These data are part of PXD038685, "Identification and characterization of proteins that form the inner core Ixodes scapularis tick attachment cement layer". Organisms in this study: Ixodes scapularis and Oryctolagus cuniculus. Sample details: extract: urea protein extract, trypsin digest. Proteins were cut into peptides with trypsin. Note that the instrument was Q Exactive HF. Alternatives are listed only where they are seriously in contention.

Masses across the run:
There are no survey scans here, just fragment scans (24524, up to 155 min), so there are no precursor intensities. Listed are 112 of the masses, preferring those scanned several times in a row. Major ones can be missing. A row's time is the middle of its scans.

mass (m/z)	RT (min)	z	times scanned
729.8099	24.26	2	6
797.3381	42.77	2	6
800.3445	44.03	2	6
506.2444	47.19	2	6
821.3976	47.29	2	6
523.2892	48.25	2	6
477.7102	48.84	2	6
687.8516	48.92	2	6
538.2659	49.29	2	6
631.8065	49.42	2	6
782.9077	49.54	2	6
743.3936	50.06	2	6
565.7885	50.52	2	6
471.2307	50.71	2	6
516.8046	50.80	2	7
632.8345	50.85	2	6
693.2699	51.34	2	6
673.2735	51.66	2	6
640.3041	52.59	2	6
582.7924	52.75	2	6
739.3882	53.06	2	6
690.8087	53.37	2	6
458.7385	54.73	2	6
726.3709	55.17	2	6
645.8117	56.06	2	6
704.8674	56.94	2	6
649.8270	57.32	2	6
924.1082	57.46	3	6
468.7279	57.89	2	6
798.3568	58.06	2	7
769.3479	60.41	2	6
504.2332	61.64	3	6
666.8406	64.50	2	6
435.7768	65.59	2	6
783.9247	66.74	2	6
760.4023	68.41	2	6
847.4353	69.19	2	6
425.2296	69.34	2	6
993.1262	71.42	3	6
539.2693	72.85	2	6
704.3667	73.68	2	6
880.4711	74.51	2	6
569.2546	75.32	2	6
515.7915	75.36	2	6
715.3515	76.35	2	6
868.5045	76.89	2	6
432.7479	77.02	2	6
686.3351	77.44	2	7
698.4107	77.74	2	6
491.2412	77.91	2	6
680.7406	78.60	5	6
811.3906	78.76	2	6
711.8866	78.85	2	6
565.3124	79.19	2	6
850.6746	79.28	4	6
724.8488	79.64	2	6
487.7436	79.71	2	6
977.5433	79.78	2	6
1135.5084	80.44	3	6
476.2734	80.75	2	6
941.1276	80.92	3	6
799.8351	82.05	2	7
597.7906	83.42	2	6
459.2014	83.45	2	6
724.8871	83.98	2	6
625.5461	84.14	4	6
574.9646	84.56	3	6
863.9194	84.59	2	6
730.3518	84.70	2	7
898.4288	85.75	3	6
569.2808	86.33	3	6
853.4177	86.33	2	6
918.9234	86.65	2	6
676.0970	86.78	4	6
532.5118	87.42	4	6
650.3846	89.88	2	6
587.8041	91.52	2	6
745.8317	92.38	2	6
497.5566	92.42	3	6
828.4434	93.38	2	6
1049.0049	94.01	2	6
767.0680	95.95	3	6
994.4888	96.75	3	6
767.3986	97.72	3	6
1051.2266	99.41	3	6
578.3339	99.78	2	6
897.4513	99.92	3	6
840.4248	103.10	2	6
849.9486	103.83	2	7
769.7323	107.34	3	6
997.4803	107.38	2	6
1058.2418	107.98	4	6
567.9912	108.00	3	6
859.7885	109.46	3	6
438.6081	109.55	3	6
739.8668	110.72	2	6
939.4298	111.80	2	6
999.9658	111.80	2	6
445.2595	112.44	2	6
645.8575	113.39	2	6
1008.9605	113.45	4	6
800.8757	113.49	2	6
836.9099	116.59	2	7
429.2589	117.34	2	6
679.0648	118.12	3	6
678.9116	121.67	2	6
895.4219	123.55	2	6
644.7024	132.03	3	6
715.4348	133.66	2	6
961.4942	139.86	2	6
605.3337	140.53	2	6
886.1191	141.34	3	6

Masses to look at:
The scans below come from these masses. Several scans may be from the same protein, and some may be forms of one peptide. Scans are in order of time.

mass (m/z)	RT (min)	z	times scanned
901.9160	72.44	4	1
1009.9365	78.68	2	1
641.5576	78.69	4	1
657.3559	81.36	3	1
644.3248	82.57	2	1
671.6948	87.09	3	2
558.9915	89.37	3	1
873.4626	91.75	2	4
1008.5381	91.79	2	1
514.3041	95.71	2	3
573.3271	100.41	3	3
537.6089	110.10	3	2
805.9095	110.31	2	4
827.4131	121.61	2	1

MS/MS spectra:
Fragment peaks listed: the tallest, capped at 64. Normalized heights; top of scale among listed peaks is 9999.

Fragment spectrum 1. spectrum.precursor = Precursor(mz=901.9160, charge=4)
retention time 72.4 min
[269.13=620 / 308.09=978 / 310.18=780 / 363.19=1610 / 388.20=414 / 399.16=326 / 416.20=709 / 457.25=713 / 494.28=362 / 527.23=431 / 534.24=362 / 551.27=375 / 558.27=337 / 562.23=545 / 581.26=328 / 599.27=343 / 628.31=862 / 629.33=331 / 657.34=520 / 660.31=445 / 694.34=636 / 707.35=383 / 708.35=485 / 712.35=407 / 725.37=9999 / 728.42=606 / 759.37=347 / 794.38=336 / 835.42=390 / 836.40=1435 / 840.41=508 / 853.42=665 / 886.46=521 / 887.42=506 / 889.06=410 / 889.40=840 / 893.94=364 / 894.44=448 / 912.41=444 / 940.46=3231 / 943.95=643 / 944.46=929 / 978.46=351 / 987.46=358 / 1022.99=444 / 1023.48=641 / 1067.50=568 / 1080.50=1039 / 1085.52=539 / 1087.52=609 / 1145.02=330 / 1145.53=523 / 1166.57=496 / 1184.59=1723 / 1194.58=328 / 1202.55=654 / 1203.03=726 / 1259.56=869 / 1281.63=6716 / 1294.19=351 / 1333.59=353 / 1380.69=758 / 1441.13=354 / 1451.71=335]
What each peak is: y2 +YK (310.18) | y3 +F (457.25) | y5 +GN (628.31) | y6 +P (725.37) | y6(2+) (363.19) | y7 +Q (853.42) | y8 +S (940.46) | y9 +F (1087.52) | b4 (558.27) | b5 +V (657.34) | b7 +TQ (886.46) | b10(2+) +ASG (551.27) | b16(2+) (943.95) | b17(2+) +S (987.46) | b18(2+) +A (1022.99) | b19(2+) +D (1080.50) | b20(2+) +E (1145.02) | b21(2+) +D (1202.55) | b22(2+) +N (1259.56) | b23(3+) +F (889.06) | y6-NH3 (708.35) | y7-NH3 (836.40) | b17-H2O(2+) (978.46) | int(PGN) (269.13) | int(PGNF) (416.20) | int(KEHV) (494.28) | b23(3+) M+1 (889.40) | b18(2+) M+1 (1023.48) | b20(2+) M+1 (1145.53)
Matches:
#1 YKEHVTQASGDVDRWNSADEDNFSQPGNFYK: very high, 99%

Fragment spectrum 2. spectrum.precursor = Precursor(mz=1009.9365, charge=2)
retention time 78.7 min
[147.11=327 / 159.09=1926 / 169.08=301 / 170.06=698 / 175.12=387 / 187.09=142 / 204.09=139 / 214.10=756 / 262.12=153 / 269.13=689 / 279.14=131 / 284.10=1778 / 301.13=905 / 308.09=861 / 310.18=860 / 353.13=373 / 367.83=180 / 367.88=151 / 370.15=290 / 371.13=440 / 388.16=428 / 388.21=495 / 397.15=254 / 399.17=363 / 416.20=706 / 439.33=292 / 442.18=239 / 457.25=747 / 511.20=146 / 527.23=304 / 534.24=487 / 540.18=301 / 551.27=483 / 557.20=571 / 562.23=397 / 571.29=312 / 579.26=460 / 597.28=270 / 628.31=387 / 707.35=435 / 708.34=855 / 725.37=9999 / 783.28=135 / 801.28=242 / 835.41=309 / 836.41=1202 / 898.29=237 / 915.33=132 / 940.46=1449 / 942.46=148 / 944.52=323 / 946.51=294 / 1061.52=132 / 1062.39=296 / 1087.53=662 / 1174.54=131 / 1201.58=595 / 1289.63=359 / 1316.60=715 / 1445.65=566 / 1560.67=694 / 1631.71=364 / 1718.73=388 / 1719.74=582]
Against scan 1, the neutral mass is about 1585.78 Da lighter. The peaks in common include scan 1's y2, y3, y5, y6, y8 and y9.
What each peak is: y1 +K (147.11) | y2 +Y (310.18) | y3 +F (457.25) | y4 +N (571.29) | y5 +G (628.31) | y6 +P (725.37) | y8 +SQ (940.46) | y9 +F (1087.53) | y10 +N (1201.58) | y11 +D (1316.60) | y12 +E (1445.65) | y13 +D (1560.67) | y14 +A (1631.71) | y15 +S (1718.73) | b2 +WN (301.13) | b3 +S (388.16) | y6-NH3 (708.34) | y7-NH3 (836.41) | b2-NH3 (284.10) | b3-H2O (370.15) | b4-NH3 (442.18) | b5-NH3 (557.20) | b7-NH3 (801.28) | b9-NH3 (1062.39) | int(NF) (262.12) | int(PGN) (269.13) | int(PGNF) (416.20) | int(PGNFY) (579.26) | Imm-W (159.09) | y15 M+1 (1719.74)
Matches:
#1 WNSADEDNFSQPGNFYK: very high, 99%

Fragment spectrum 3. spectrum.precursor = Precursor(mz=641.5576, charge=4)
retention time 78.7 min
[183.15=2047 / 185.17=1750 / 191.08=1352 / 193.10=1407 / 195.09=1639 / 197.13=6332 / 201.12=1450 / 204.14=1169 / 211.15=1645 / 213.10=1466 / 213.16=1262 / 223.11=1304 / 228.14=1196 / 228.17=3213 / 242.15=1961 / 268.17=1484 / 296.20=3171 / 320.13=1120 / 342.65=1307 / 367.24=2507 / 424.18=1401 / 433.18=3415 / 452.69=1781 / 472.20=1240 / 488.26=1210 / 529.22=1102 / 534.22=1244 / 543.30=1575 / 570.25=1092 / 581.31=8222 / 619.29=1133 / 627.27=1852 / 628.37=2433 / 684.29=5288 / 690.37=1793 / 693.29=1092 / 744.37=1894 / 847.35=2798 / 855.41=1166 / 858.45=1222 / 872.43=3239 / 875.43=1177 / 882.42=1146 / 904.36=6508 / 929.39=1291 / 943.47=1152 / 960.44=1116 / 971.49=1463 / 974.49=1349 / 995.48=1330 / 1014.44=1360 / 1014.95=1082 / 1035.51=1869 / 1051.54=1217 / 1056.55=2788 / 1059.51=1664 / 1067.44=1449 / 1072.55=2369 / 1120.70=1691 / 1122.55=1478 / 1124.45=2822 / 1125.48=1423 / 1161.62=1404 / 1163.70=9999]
What each peak is: y2 +GH (213.10) | y4 +GY (433.18) | y5 +H (570.25) | y6 +G (627.27) | y7 +G (684.29) | y7(2+) (342.65) | y8 +Y (847.35) | y8(2+) (424.18) | y9 +G (904.36) | y9(2+) (452.69) | y10 +Y (1067.44) | y10(2+) (534.22) | y11 +G (1124.45) | y14(2+) +GGF (693.29) | b3 +VAA (242.15) | y2-H2O (195.09) | int(AVG) (228.14) | int(APV) (268.17) | int(PVV) (296.20) | int(APVV) (367.24)
Matches:
#1 VAAPVVAVGHGGYGGFGYGYGGHGYGH: high, 90%

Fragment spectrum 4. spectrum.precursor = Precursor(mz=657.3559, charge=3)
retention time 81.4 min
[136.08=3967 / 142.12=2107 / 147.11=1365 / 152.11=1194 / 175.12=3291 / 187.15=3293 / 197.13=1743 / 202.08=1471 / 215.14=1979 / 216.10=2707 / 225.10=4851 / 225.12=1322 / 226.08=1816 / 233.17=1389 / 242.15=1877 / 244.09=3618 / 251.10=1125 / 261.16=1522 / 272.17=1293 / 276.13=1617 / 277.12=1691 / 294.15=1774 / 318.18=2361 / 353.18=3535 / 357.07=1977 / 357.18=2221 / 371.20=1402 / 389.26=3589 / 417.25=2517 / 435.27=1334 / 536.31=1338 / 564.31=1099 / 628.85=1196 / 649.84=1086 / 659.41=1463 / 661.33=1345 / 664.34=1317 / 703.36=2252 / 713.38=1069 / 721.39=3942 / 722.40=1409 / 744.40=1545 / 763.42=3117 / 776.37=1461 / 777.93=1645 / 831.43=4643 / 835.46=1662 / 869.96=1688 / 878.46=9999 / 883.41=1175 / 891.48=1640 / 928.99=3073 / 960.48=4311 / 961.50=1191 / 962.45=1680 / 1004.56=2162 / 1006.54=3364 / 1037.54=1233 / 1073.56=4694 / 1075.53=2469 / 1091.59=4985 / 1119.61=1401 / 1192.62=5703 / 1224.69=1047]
What each peak is: y1 +R (175.12) | y3 +FI (435.27) | y4 +E (564.31) | y6 +AQ (763.42) | y8 +KD (1006.54) | y9 +L (1119.61) | y10(2+) +H (628.85) | y12(2+) +AN (721.39) | y13(2+) +I (777.93) | y15(2+) +SN (878.46) | y16(2+) +T (928.99) | b2 +LT (215.14) | y15-NH3(2+) (869.96) | b2-H2O (197.13) | a2 (187.15)
Matches:
#1 LTSNIANHLKDAQEFIR: very high, 99%

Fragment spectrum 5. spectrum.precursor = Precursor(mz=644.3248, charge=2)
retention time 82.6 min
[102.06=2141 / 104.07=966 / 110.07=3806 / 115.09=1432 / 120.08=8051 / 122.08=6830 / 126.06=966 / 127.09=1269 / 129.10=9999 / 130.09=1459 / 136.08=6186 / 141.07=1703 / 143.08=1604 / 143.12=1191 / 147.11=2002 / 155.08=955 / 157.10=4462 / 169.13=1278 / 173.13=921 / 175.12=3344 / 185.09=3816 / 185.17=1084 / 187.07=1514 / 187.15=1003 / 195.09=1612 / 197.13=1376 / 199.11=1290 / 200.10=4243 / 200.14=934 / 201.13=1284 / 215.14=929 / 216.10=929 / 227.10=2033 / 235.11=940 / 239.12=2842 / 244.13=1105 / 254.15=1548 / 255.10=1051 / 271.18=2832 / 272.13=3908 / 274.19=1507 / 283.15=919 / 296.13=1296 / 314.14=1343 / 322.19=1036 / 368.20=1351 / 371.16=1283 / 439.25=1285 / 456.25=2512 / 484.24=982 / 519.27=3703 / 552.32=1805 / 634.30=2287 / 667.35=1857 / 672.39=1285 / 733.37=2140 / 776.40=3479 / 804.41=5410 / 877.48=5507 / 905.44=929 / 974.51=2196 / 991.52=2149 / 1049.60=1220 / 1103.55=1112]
What each peak is: y1 +R (175.12) | y4 +WAS (519.27) | y5 +D (634.30) | y6 +V (733.37) | y7 +A (804.41) | y9 +GI (974.51) | y10 +E (1103.55) | b2 +SP (185.09) | b3 +E (314.14) | b4 +G (371.16) | b5 +I (484.24) | b3-H2O (296.13) | a2 (157.10) | a5 (456.25) | Imm-E (102.06)
Matches:
#1 SPEGIAVDWASR: very high, 99%

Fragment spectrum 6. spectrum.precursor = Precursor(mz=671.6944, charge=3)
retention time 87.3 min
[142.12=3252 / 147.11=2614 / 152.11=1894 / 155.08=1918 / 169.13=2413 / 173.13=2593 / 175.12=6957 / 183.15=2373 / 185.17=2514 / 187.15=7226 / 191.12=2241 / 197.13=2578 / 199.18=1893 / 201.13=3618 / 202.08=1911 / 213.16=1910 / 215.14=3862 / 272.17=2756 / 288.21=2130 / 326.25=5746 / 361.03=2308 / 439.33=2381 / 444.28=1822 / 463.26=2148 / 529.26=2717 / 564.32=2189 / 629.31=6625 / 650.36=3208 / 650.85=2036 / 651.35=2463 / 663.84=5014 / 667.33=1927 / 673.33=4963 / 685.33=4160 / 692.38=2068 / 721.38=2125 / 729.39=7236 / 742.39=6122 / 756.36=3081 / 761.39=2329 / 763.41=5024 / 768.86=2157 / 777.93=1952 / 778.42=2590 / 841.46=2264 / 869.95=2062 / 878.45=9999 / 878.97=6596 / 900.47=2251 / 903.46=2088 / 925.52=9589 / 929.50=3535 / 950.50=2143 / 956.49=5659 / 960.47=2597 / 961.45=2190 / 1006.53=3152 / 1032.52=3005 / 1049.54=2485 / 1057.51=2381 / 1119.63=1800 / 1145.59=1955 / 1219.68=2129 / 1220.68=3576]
What each peak is: none made
Matches: no reliable match

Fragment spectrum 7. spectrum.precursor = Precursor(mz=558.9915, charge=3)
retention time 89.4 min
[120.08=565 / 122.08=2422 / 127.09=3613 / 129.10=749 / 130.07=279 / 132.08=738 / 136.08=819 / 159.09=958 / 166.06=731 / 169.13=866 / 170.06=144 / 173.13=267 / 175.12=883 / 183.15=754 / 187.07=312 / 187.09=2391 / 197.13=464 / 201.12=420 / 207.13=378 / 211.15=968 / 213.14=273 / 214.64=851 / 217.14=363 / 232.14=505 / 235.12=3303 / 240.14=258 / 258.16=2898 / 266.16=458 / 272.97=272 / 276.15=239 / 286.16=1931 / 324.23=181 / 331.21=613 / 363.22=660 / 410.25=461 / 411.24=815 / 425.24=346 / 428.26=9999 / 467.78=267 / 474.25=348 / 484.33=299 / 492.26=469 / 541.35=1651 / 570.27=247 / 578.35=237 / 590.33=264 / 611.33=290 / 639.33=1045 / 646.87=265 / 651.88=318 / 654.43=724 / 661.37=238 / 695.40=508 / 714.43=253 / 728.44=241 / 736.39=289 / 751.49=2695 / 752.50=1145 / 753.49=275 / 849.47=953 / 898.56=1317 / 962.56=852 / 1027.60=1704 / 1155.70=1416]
What each peak is: y1 +R (175.12) | y2 +G (232.14) | y3 +V (331.21) | y4 +P (428.26) | y4(2+) (214.64) | y5 +I (541.35) | y6 +L (654.43) | y7 +P (751.49) | y8 +F (898.56) | y9 +E (1027.60) | y10 +K (1155.70) | y10(2+) (578.35) | y12(2+) +PH (695.40) | b2 +VW (286.16) | y4-H2O (410.25) | y4-NH3 (411.24) | a2 (258.16) | int(PV-CO) (169.13) | int(PL-CO) (183.15) | int(PV) (197.13) | int(PH-CO) (207.13) | int(PL) (211.15) | int(PH) (235.12) | int(HK) (266.16) | int(PLI) (324.23) | int(PHK) (363.22) | int(PHKE) (492.26) | int(PHKEF) (639.33) | int(PHKEFP) (736.39) | Imm-F (120.08) | Imm-W (159.09)
Matches:
#1 VWPHKEFPLIPVGR: very high, 99%

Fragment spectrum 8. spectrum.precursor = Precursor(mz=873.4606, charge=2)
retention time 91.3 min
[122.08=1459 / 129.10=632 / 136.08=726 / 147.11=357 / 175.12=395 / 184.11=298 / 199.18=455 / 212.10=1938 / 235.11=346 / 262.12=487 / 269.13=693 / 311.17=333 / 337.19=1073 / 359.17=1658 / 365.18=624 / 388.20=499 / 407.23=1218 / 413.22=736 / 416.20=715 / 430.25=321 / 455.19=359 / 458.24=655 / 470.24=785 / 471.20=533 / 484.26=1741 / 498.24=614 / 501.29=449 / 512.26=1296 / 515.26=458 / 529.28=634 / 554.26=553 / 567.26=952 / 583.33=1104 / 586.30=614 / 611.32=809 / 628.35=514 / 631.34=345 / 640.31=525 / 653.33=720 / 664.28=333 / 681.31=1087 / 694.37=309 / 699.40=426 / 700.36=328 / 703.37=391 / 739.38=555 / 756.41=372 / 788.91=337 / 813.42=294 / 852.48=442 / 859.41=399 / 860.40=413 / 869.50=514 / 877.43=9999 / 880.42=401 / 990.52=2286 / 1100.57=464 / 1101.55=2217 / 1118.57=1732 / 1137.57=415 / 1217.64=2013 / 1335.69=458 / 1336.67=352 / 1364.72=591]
What each peak is: y1 +K (147.11) | y3 +PY (407.23) | y4 +C(+57.02) (567.26) | y5 +N (681.31) | y7 +PV (877.43) | y8 +I (990.52) | y9 +Q (1118.57) | y10 +V (1217.64) | y11 +F (1364.72) | b5 (529.28) | b6 +V (628.35) | b7 +Q (756.41) | b8 +I (869.50) | y1-H2O (129.10) | y5-NH3 (664.28) | y7-NH3 (860.40) | y9-NH3 (1101.55) | b4-NH3 (365.18) | b5-NH3 (512.26) | b6-NH3 (611.32) | b7-NH3 (739.38) | b8-NH3 (852.48) | a5 (501.29) | int(PN-CO) (184.11) | int(PN) (212.10) | int(NF) (262.12) | int(GPN) (269.13) | int(PVN) (311.17) | int(PNF) (359.17) | int(GPNF) (416.20) | int(PNFV) (458.24) | int(PNFVQ) (586.30) | Imm-Y (136.08)
Matches:
#1 LGPNFVQIPVNC(+57.02)PYK: very high, 99%

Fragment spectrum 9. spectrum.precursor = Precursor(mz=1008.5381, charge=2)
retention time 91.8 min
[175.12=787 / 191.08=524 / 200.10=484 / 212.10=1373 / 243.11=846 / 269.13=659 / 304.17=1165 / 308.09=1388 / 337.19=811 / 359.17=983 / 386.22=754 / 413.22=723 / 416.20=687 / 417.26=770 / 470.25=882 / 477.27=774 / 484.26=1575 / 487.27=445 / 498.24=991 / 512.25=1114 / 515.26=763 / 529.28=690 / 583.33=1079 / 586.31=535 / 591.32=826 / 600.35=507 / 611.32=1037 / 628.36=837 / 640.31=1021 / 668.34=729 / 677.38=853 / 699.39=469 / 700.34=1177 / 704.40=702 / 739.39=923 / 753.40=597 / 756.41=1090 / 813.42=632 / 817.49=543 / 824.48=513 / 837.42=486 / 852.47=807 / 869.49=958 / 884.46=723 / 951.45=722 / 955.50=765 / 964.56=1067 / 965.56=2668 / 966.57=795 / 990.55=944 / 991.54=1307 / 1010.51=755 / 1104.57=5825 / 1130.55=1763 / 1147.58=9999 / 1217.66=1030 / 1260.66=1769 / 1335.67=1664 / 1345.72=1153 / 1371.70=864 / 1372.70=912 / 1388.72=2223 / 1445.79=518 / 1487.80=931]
Against scan 8, this peptide measures about 270.15 Da heavier. Recurring here: scan 8's b5, b6, b7 and b8. Shifted by that mass: that scan's y3 to 677.38 (y5 here), y4 to 837.42 (y6 here), y5 to 951.45 (y7 here), y7 to 1147.58 (y9 here), y8 to 1260.66 (y10 here).
What each peak is: y1 +R (175.12) | y3 +K(+43.01)A (417.26) | y5 +PY (677.38) | y6 +C(+57.02) (837.42) | y7 +N (951.45) | y9 +PV (1147.58) | y10 +I (1260.66) | y11 +Q (1388.72) | y12 +V (1487.80) | b5 (529.28) | b6 +V (628.36) | b7 +Q (756.41) | b8 +I (869.49) | y9-NH3 (1130.55) | y11-NH3 (1371.70) | b5-NH3 (512.25) | b6-NH3 (611.32) | b7-NH3 (739.39) | b8-NH3 (852.47) | a6 (600.35) | int(GPN) (269.13) | int(GPNF) (416.20) | int(PNFVQ) (586.31) | int(PNFVQI) (699.39) | y11-NH3 M+1 (1372.70)
Matches:
#1 LGPNFVQIPVNC(+57.02)PYK(+43.01)AR: high, 85%

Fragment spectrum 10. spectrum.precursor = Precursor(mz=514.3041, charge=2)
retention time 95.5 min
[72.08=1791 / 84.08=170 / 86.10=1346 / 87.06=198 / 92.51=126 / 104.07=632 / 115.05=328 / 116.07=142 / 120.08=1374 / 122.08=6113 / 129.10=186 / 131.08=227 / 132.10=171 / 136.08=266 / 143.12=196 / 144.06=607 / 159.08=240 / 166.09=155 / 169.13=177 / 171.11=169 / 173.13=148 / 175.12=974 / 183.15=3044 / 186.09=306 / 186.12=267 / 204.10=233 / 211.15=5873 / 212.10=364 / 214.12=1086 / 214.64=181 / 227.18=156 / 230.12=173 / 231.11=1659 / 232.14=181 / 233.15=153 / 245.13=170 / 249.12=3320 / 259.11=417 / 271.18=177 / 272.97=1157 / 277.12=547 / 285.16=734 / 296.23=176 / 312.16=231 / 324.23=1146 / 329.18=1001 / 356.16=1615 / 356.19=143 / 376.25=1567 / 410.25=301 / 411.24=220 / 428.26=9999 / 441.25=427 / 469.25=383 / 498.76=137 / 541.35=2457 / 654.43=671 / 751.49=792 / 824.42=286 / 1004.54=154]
Relative to scan 7, this peptide measures about 647.36 Da lighter. Recurring here: scan 7's y1, y2, y4, y4(2+), y5, y6 and y7.
What each peak is: y1 +R (175.12) | y2 +G (232.14) | y4 +PV (428.26) | y4(2+) (214.64) | y5 +I (541.35) | y5(2+) (271.18) | y6 +L (654.43) | y7 +P (751.49) | y7(2+) (376.25) | b2 +EF (277.12) | y4-H2O (410.25) | y4-NH3 (411.24) | b2-H2O (259.11) | b3-H2O (356.16) | b4-H2O (469.25) | a2 (249.12) | int(PL-CO) (183.15) | int(PL) (211.15) | int(LI) (227.18) | int(FP) (245.13) | int(PLI) (324.23) | Imm-V (72.08) | Imm-L/I (86.10) | Imm-F (120.08)
Matches:
#1 EFPLIPVGR: very high, 99%

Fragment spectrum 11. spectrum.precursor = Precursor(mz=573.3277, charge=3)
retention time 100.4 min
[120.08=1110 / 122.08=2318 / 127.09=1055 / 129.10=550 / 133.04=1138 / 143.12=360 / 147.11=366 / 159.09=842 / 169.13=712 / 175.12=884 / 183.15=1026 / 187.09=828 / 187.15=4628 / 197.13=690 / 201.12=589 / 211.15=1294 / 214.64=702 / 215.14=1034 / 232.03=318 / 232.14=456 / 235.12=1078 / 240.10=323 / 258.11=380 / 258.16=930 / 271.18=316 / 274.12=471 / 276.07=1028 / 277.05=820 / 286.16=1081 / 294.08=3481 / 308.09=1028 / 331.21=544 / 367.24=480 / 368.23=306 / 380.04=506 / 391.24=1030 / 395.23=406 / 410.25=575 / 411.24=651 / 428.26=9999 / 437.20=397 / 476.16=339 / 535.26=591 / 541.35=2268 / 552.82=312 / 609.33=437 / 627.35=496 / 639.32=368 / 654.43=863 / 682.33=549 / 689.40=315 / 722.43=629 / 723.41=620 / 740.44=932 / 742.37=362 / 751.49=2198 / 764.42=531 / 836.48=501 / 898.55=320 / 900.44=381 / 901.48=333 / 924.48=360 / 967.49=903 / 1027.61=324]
Against scan 7, the neutral mass is about 43.01 Da heavier. The peaks in common include that scan's y3, y4, y4(2+), y5, y6, y7, y8 and y9.
What each peak is: y1 +R (175.12) | y2 +G (232.14) | y3 +V (331.21) | y4 +P (428.26) | y4(2+) (214.64) | y5 +I (541.35) | y5(2+) (271.18) | y6 +L (654.43) | y7 +P (751.49) | y8 +F (898.55) | y9 +E (1027.61) | b2 +VW (286.16) | b7 (967.49) | y4-H2O (410.25) | y4-NH3 (411.24) | a2 (258.16) | int(IPVG) (367.24) | int(PHK(+43.01)E) (535.26) | Imm-F (120.08) | Imm-W (159.09)
Matches:
#1 VWPHK(+43.01)EFPLIPVGR: moderate, 80%
#2 (+43.01)-VWPHKEFPLIPVGR: very low, 5%
Too few site-determining ions to place the modification firmly.

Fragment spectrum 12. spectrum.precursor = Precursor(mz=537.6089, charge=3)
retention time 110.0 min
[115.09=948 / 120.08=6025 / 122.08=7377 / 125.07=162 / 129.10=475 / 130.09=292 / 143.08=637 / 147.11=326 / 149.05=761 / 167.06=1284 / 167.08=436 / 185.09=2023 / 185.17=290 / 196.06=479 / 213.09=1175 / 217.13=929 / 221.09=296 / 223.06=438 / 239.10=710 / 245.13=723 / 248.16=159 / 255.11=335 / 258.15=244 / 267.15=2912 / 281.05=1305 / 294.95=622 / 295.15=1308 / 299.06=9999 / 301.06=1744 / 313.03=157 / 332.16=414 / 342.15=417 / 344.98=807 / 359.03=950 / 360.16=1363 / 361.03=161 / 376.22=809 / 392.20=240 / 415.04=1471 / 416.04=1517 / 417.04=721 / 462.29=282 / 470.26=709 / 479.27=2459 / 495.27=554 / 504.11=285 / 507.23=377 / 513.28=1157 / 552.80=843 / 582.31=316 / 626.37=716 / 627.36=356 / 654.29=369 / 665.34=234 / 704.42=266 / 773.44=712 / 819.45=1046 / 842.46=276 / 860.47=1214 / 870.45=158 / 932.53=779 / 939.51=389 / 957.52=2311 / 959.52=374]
What each peak is: y1 +K (147.11) | y3 +TQ (376.22) | y4 +H (513.28) | y5 +I (626.37) | y6 +F (773.44) | y7 +S (860.47) | y8 +P (957.52) | y8(2+) (479.27) | y9(2+) +F (552.80) | b2 +DP (213.09) | b3 +F (360.16) | b4 +F (507.23) | b5 +F (654.29) | y1-H2O (129.10) | y1-NH3 (130.09) | y2-NH3 (258.15) | y4-H2O (495.27) | y7-H2O (842.46) | y8-H2O (939.51) | y8-H2O(2+) (470.26) | b3-H2O (342.15) | a2 (185.09) | a3 (332.16) | int(PFF) (392.20) | int(PSFIH) (582.31) | Imm-F (120.08)
Matches:
#1 DPFFFPSFIHTQK: very high, 99%

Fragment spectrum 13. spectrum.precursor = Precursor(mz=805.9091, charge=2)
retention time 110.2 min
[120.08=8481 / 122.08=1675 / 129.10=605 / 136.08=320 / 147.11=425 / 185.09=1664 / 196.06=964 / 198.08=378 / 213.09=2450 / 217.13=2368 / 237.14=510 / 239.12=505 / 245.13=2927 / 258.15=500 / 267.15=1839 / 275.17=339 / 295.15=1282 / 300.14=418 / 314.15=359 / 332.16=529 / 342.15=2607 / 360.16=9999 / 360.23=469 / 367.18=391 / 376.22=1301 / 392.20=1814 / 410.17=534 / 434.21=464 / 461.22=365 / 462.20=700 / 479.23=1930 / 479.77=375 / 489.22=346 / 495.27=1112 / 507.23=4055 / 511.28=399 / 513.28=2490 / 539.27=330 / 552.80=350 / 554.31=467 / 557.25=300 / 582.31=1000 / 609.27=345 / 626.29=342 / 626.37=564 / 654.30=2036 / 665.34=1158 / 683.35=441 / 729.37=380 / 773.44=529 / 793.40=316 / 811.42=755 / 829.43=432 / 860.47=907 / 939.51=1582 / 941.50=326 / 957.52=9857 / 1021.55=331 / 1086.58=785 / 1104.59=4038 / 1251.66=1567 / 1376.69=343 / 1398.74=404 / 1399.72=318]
Same neutral mass as scan 12, at another charge and at about the same time. Recurring here: scan 12's y1, y3, y4, y5, y6, y7, y8 and y9(2+).
What each peak is: y1 +K (147.11) | y2 +Q (275.17) | y3 +T (376.22) | y4 +H (513.28) | y5 +I (626.37) | y6 +F (773.44) | y7 +S (860.47) | y8 +P (957.52) | y9 +F (1104.59) | y9(2+) (552.80) | y10 +F (1251.66) | y11 +F (1398.74) | b2 +DP (213.09) | b3 +F (360.16) | b4 +F (507.23) | b5 +F (654.30) | y1-H2O (129.10) | y2-NH3 (258.15) | y4-H2O (495.27) | y8-H2O (939.51) | y9-H2O (1086.58) | b3-H2O (342.15) | b4-H2O (489.22) | a2 (185.09) | a3 (332.16) | int(PF-CO) (217.13) | int(HT) (239.12) | int(PF) (245.13) | int(FF-CO) (267.15) | int(FF) (295.15) | int(HTQ) (367.18) | int(PFF) (392.20) | int(PFFF) (539.27) | int(PSFIH) (582.31) | int(PSFIHT) (683.35) | Imm-F (120.08)
Matches:
#1 DPFFFPSFIHTQK: very high, 99%

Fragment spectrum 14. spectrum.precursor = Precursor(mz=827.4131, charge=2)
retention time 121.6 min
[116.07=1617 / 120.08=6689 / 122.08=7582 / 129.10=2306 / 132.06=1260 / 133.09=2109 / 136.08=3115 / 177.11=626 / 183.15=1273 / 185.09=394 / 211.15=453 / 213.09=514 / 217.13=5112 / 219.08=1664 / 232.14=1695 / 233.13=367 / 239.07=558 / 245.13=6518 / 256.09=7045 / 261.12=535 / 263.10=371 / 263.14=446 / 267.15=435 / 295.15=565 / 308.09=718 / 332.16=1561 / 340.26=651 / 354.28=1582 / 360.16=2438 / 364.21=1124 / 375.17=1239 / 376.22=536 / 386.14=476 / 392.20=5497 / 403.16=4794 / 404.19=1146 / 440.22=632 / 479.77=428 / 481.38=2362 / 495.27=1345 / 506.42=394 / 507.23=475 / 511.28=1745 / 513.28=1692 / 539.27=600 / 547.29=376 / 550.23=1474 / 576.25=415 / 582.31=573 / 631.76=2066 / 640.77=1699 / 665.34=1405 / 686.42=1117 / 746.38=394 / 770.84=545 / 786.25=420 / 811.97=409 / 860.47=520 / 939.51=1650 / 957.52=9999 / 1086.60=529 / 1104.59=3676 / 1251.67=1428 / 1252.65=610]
What each peak is: y3 +TQK (376.22) | y4 +H (513.28) | y7 +SFI (860.47) | y8 +P (957.52) | y9 +F (1104.59) | y10 +F (1251.67) | b2 +(+43.01)-DP (256.09) | b3 +F (403.16) | b4 +F (550.23) | y1-H2O (129.10) | y4-H2O (495.27) | y8-H2O (939.51) | a3 (375.17) | int(FPS) (332.16) | int(PFF) (392.20) | int(PFFF) (539.27) | int(PSFIH) (582.31) | Imm-F (120.08)
Matches:
#1 (+43.01)-DPFFFPSFIHTQK: low, 45%

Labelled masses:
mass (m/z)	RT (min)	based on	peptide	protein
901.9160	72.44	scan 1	YKEHVTQASGDVDRWNSADEDNFSQPGNFYK	Catalase (A0A4D5RXB2)
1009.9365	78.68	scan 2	WNSADEDNFSQPGNFYK	Catalase (A0A4D5RXB2)
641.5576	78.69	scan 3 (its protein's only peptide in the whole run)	VAAPVVAVGHGGYGGFGYGYGGHGYGH	Secreted protein, putative (B7Q8M2) (rests on one peptide)
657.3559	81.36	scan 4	LTSNIANHLKDAQEFIR	Catalase (A0A4D5RXB2)
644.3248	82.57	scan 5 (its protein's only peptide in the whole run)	SPEGIAVDWASR	Putative lipophorin receptor (A0A4D5RTH0) (rests on one peptide)
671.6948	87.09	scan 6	not assigned	-
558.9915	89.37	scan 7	VWPHKEFPLIPVGR	Catalase (A0A4D5RXB2)
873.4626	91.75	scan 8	LGPNFVQIPVNC(+57.02)PYK	Catalase (A0A4D5RXB2)
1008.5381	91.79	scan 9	LGPNFVQIPVNC(+57.02)PYK(+43.01)AR	Catalase (A0A4D5RXB2)
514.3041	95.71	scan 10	EFPLIPVGR	Catalase (A0A4D5RXB2)
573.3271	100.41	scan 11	VWPHK(+43.01)EFPLIPVGR (site uncertain)	Catalase (A0A4D5RXB2)
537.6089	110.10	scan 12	DPFFFPSFIHTQK	Catalase (A0A4D5RXB2)
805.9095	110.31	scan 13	DPFFFPSFIHTQK	Catalase (A0A4D5RXB2)
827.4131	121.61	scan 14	(+43.01)-DPFFFPSFIHTQK (only a guess)	Catalase (A0A4D5RXB2), if the peptide is right

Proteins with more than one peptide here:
- Scans 1, 2, 4, 7, 8, 9, 10, 11, 12 and 13: 8 peptides of Catalase (A0A4D5RXB2). These scans cover residues 135-147, 280-293, 344-360, 396-426 and 436-452 of its 483 residues. Scan 14 may belong here too.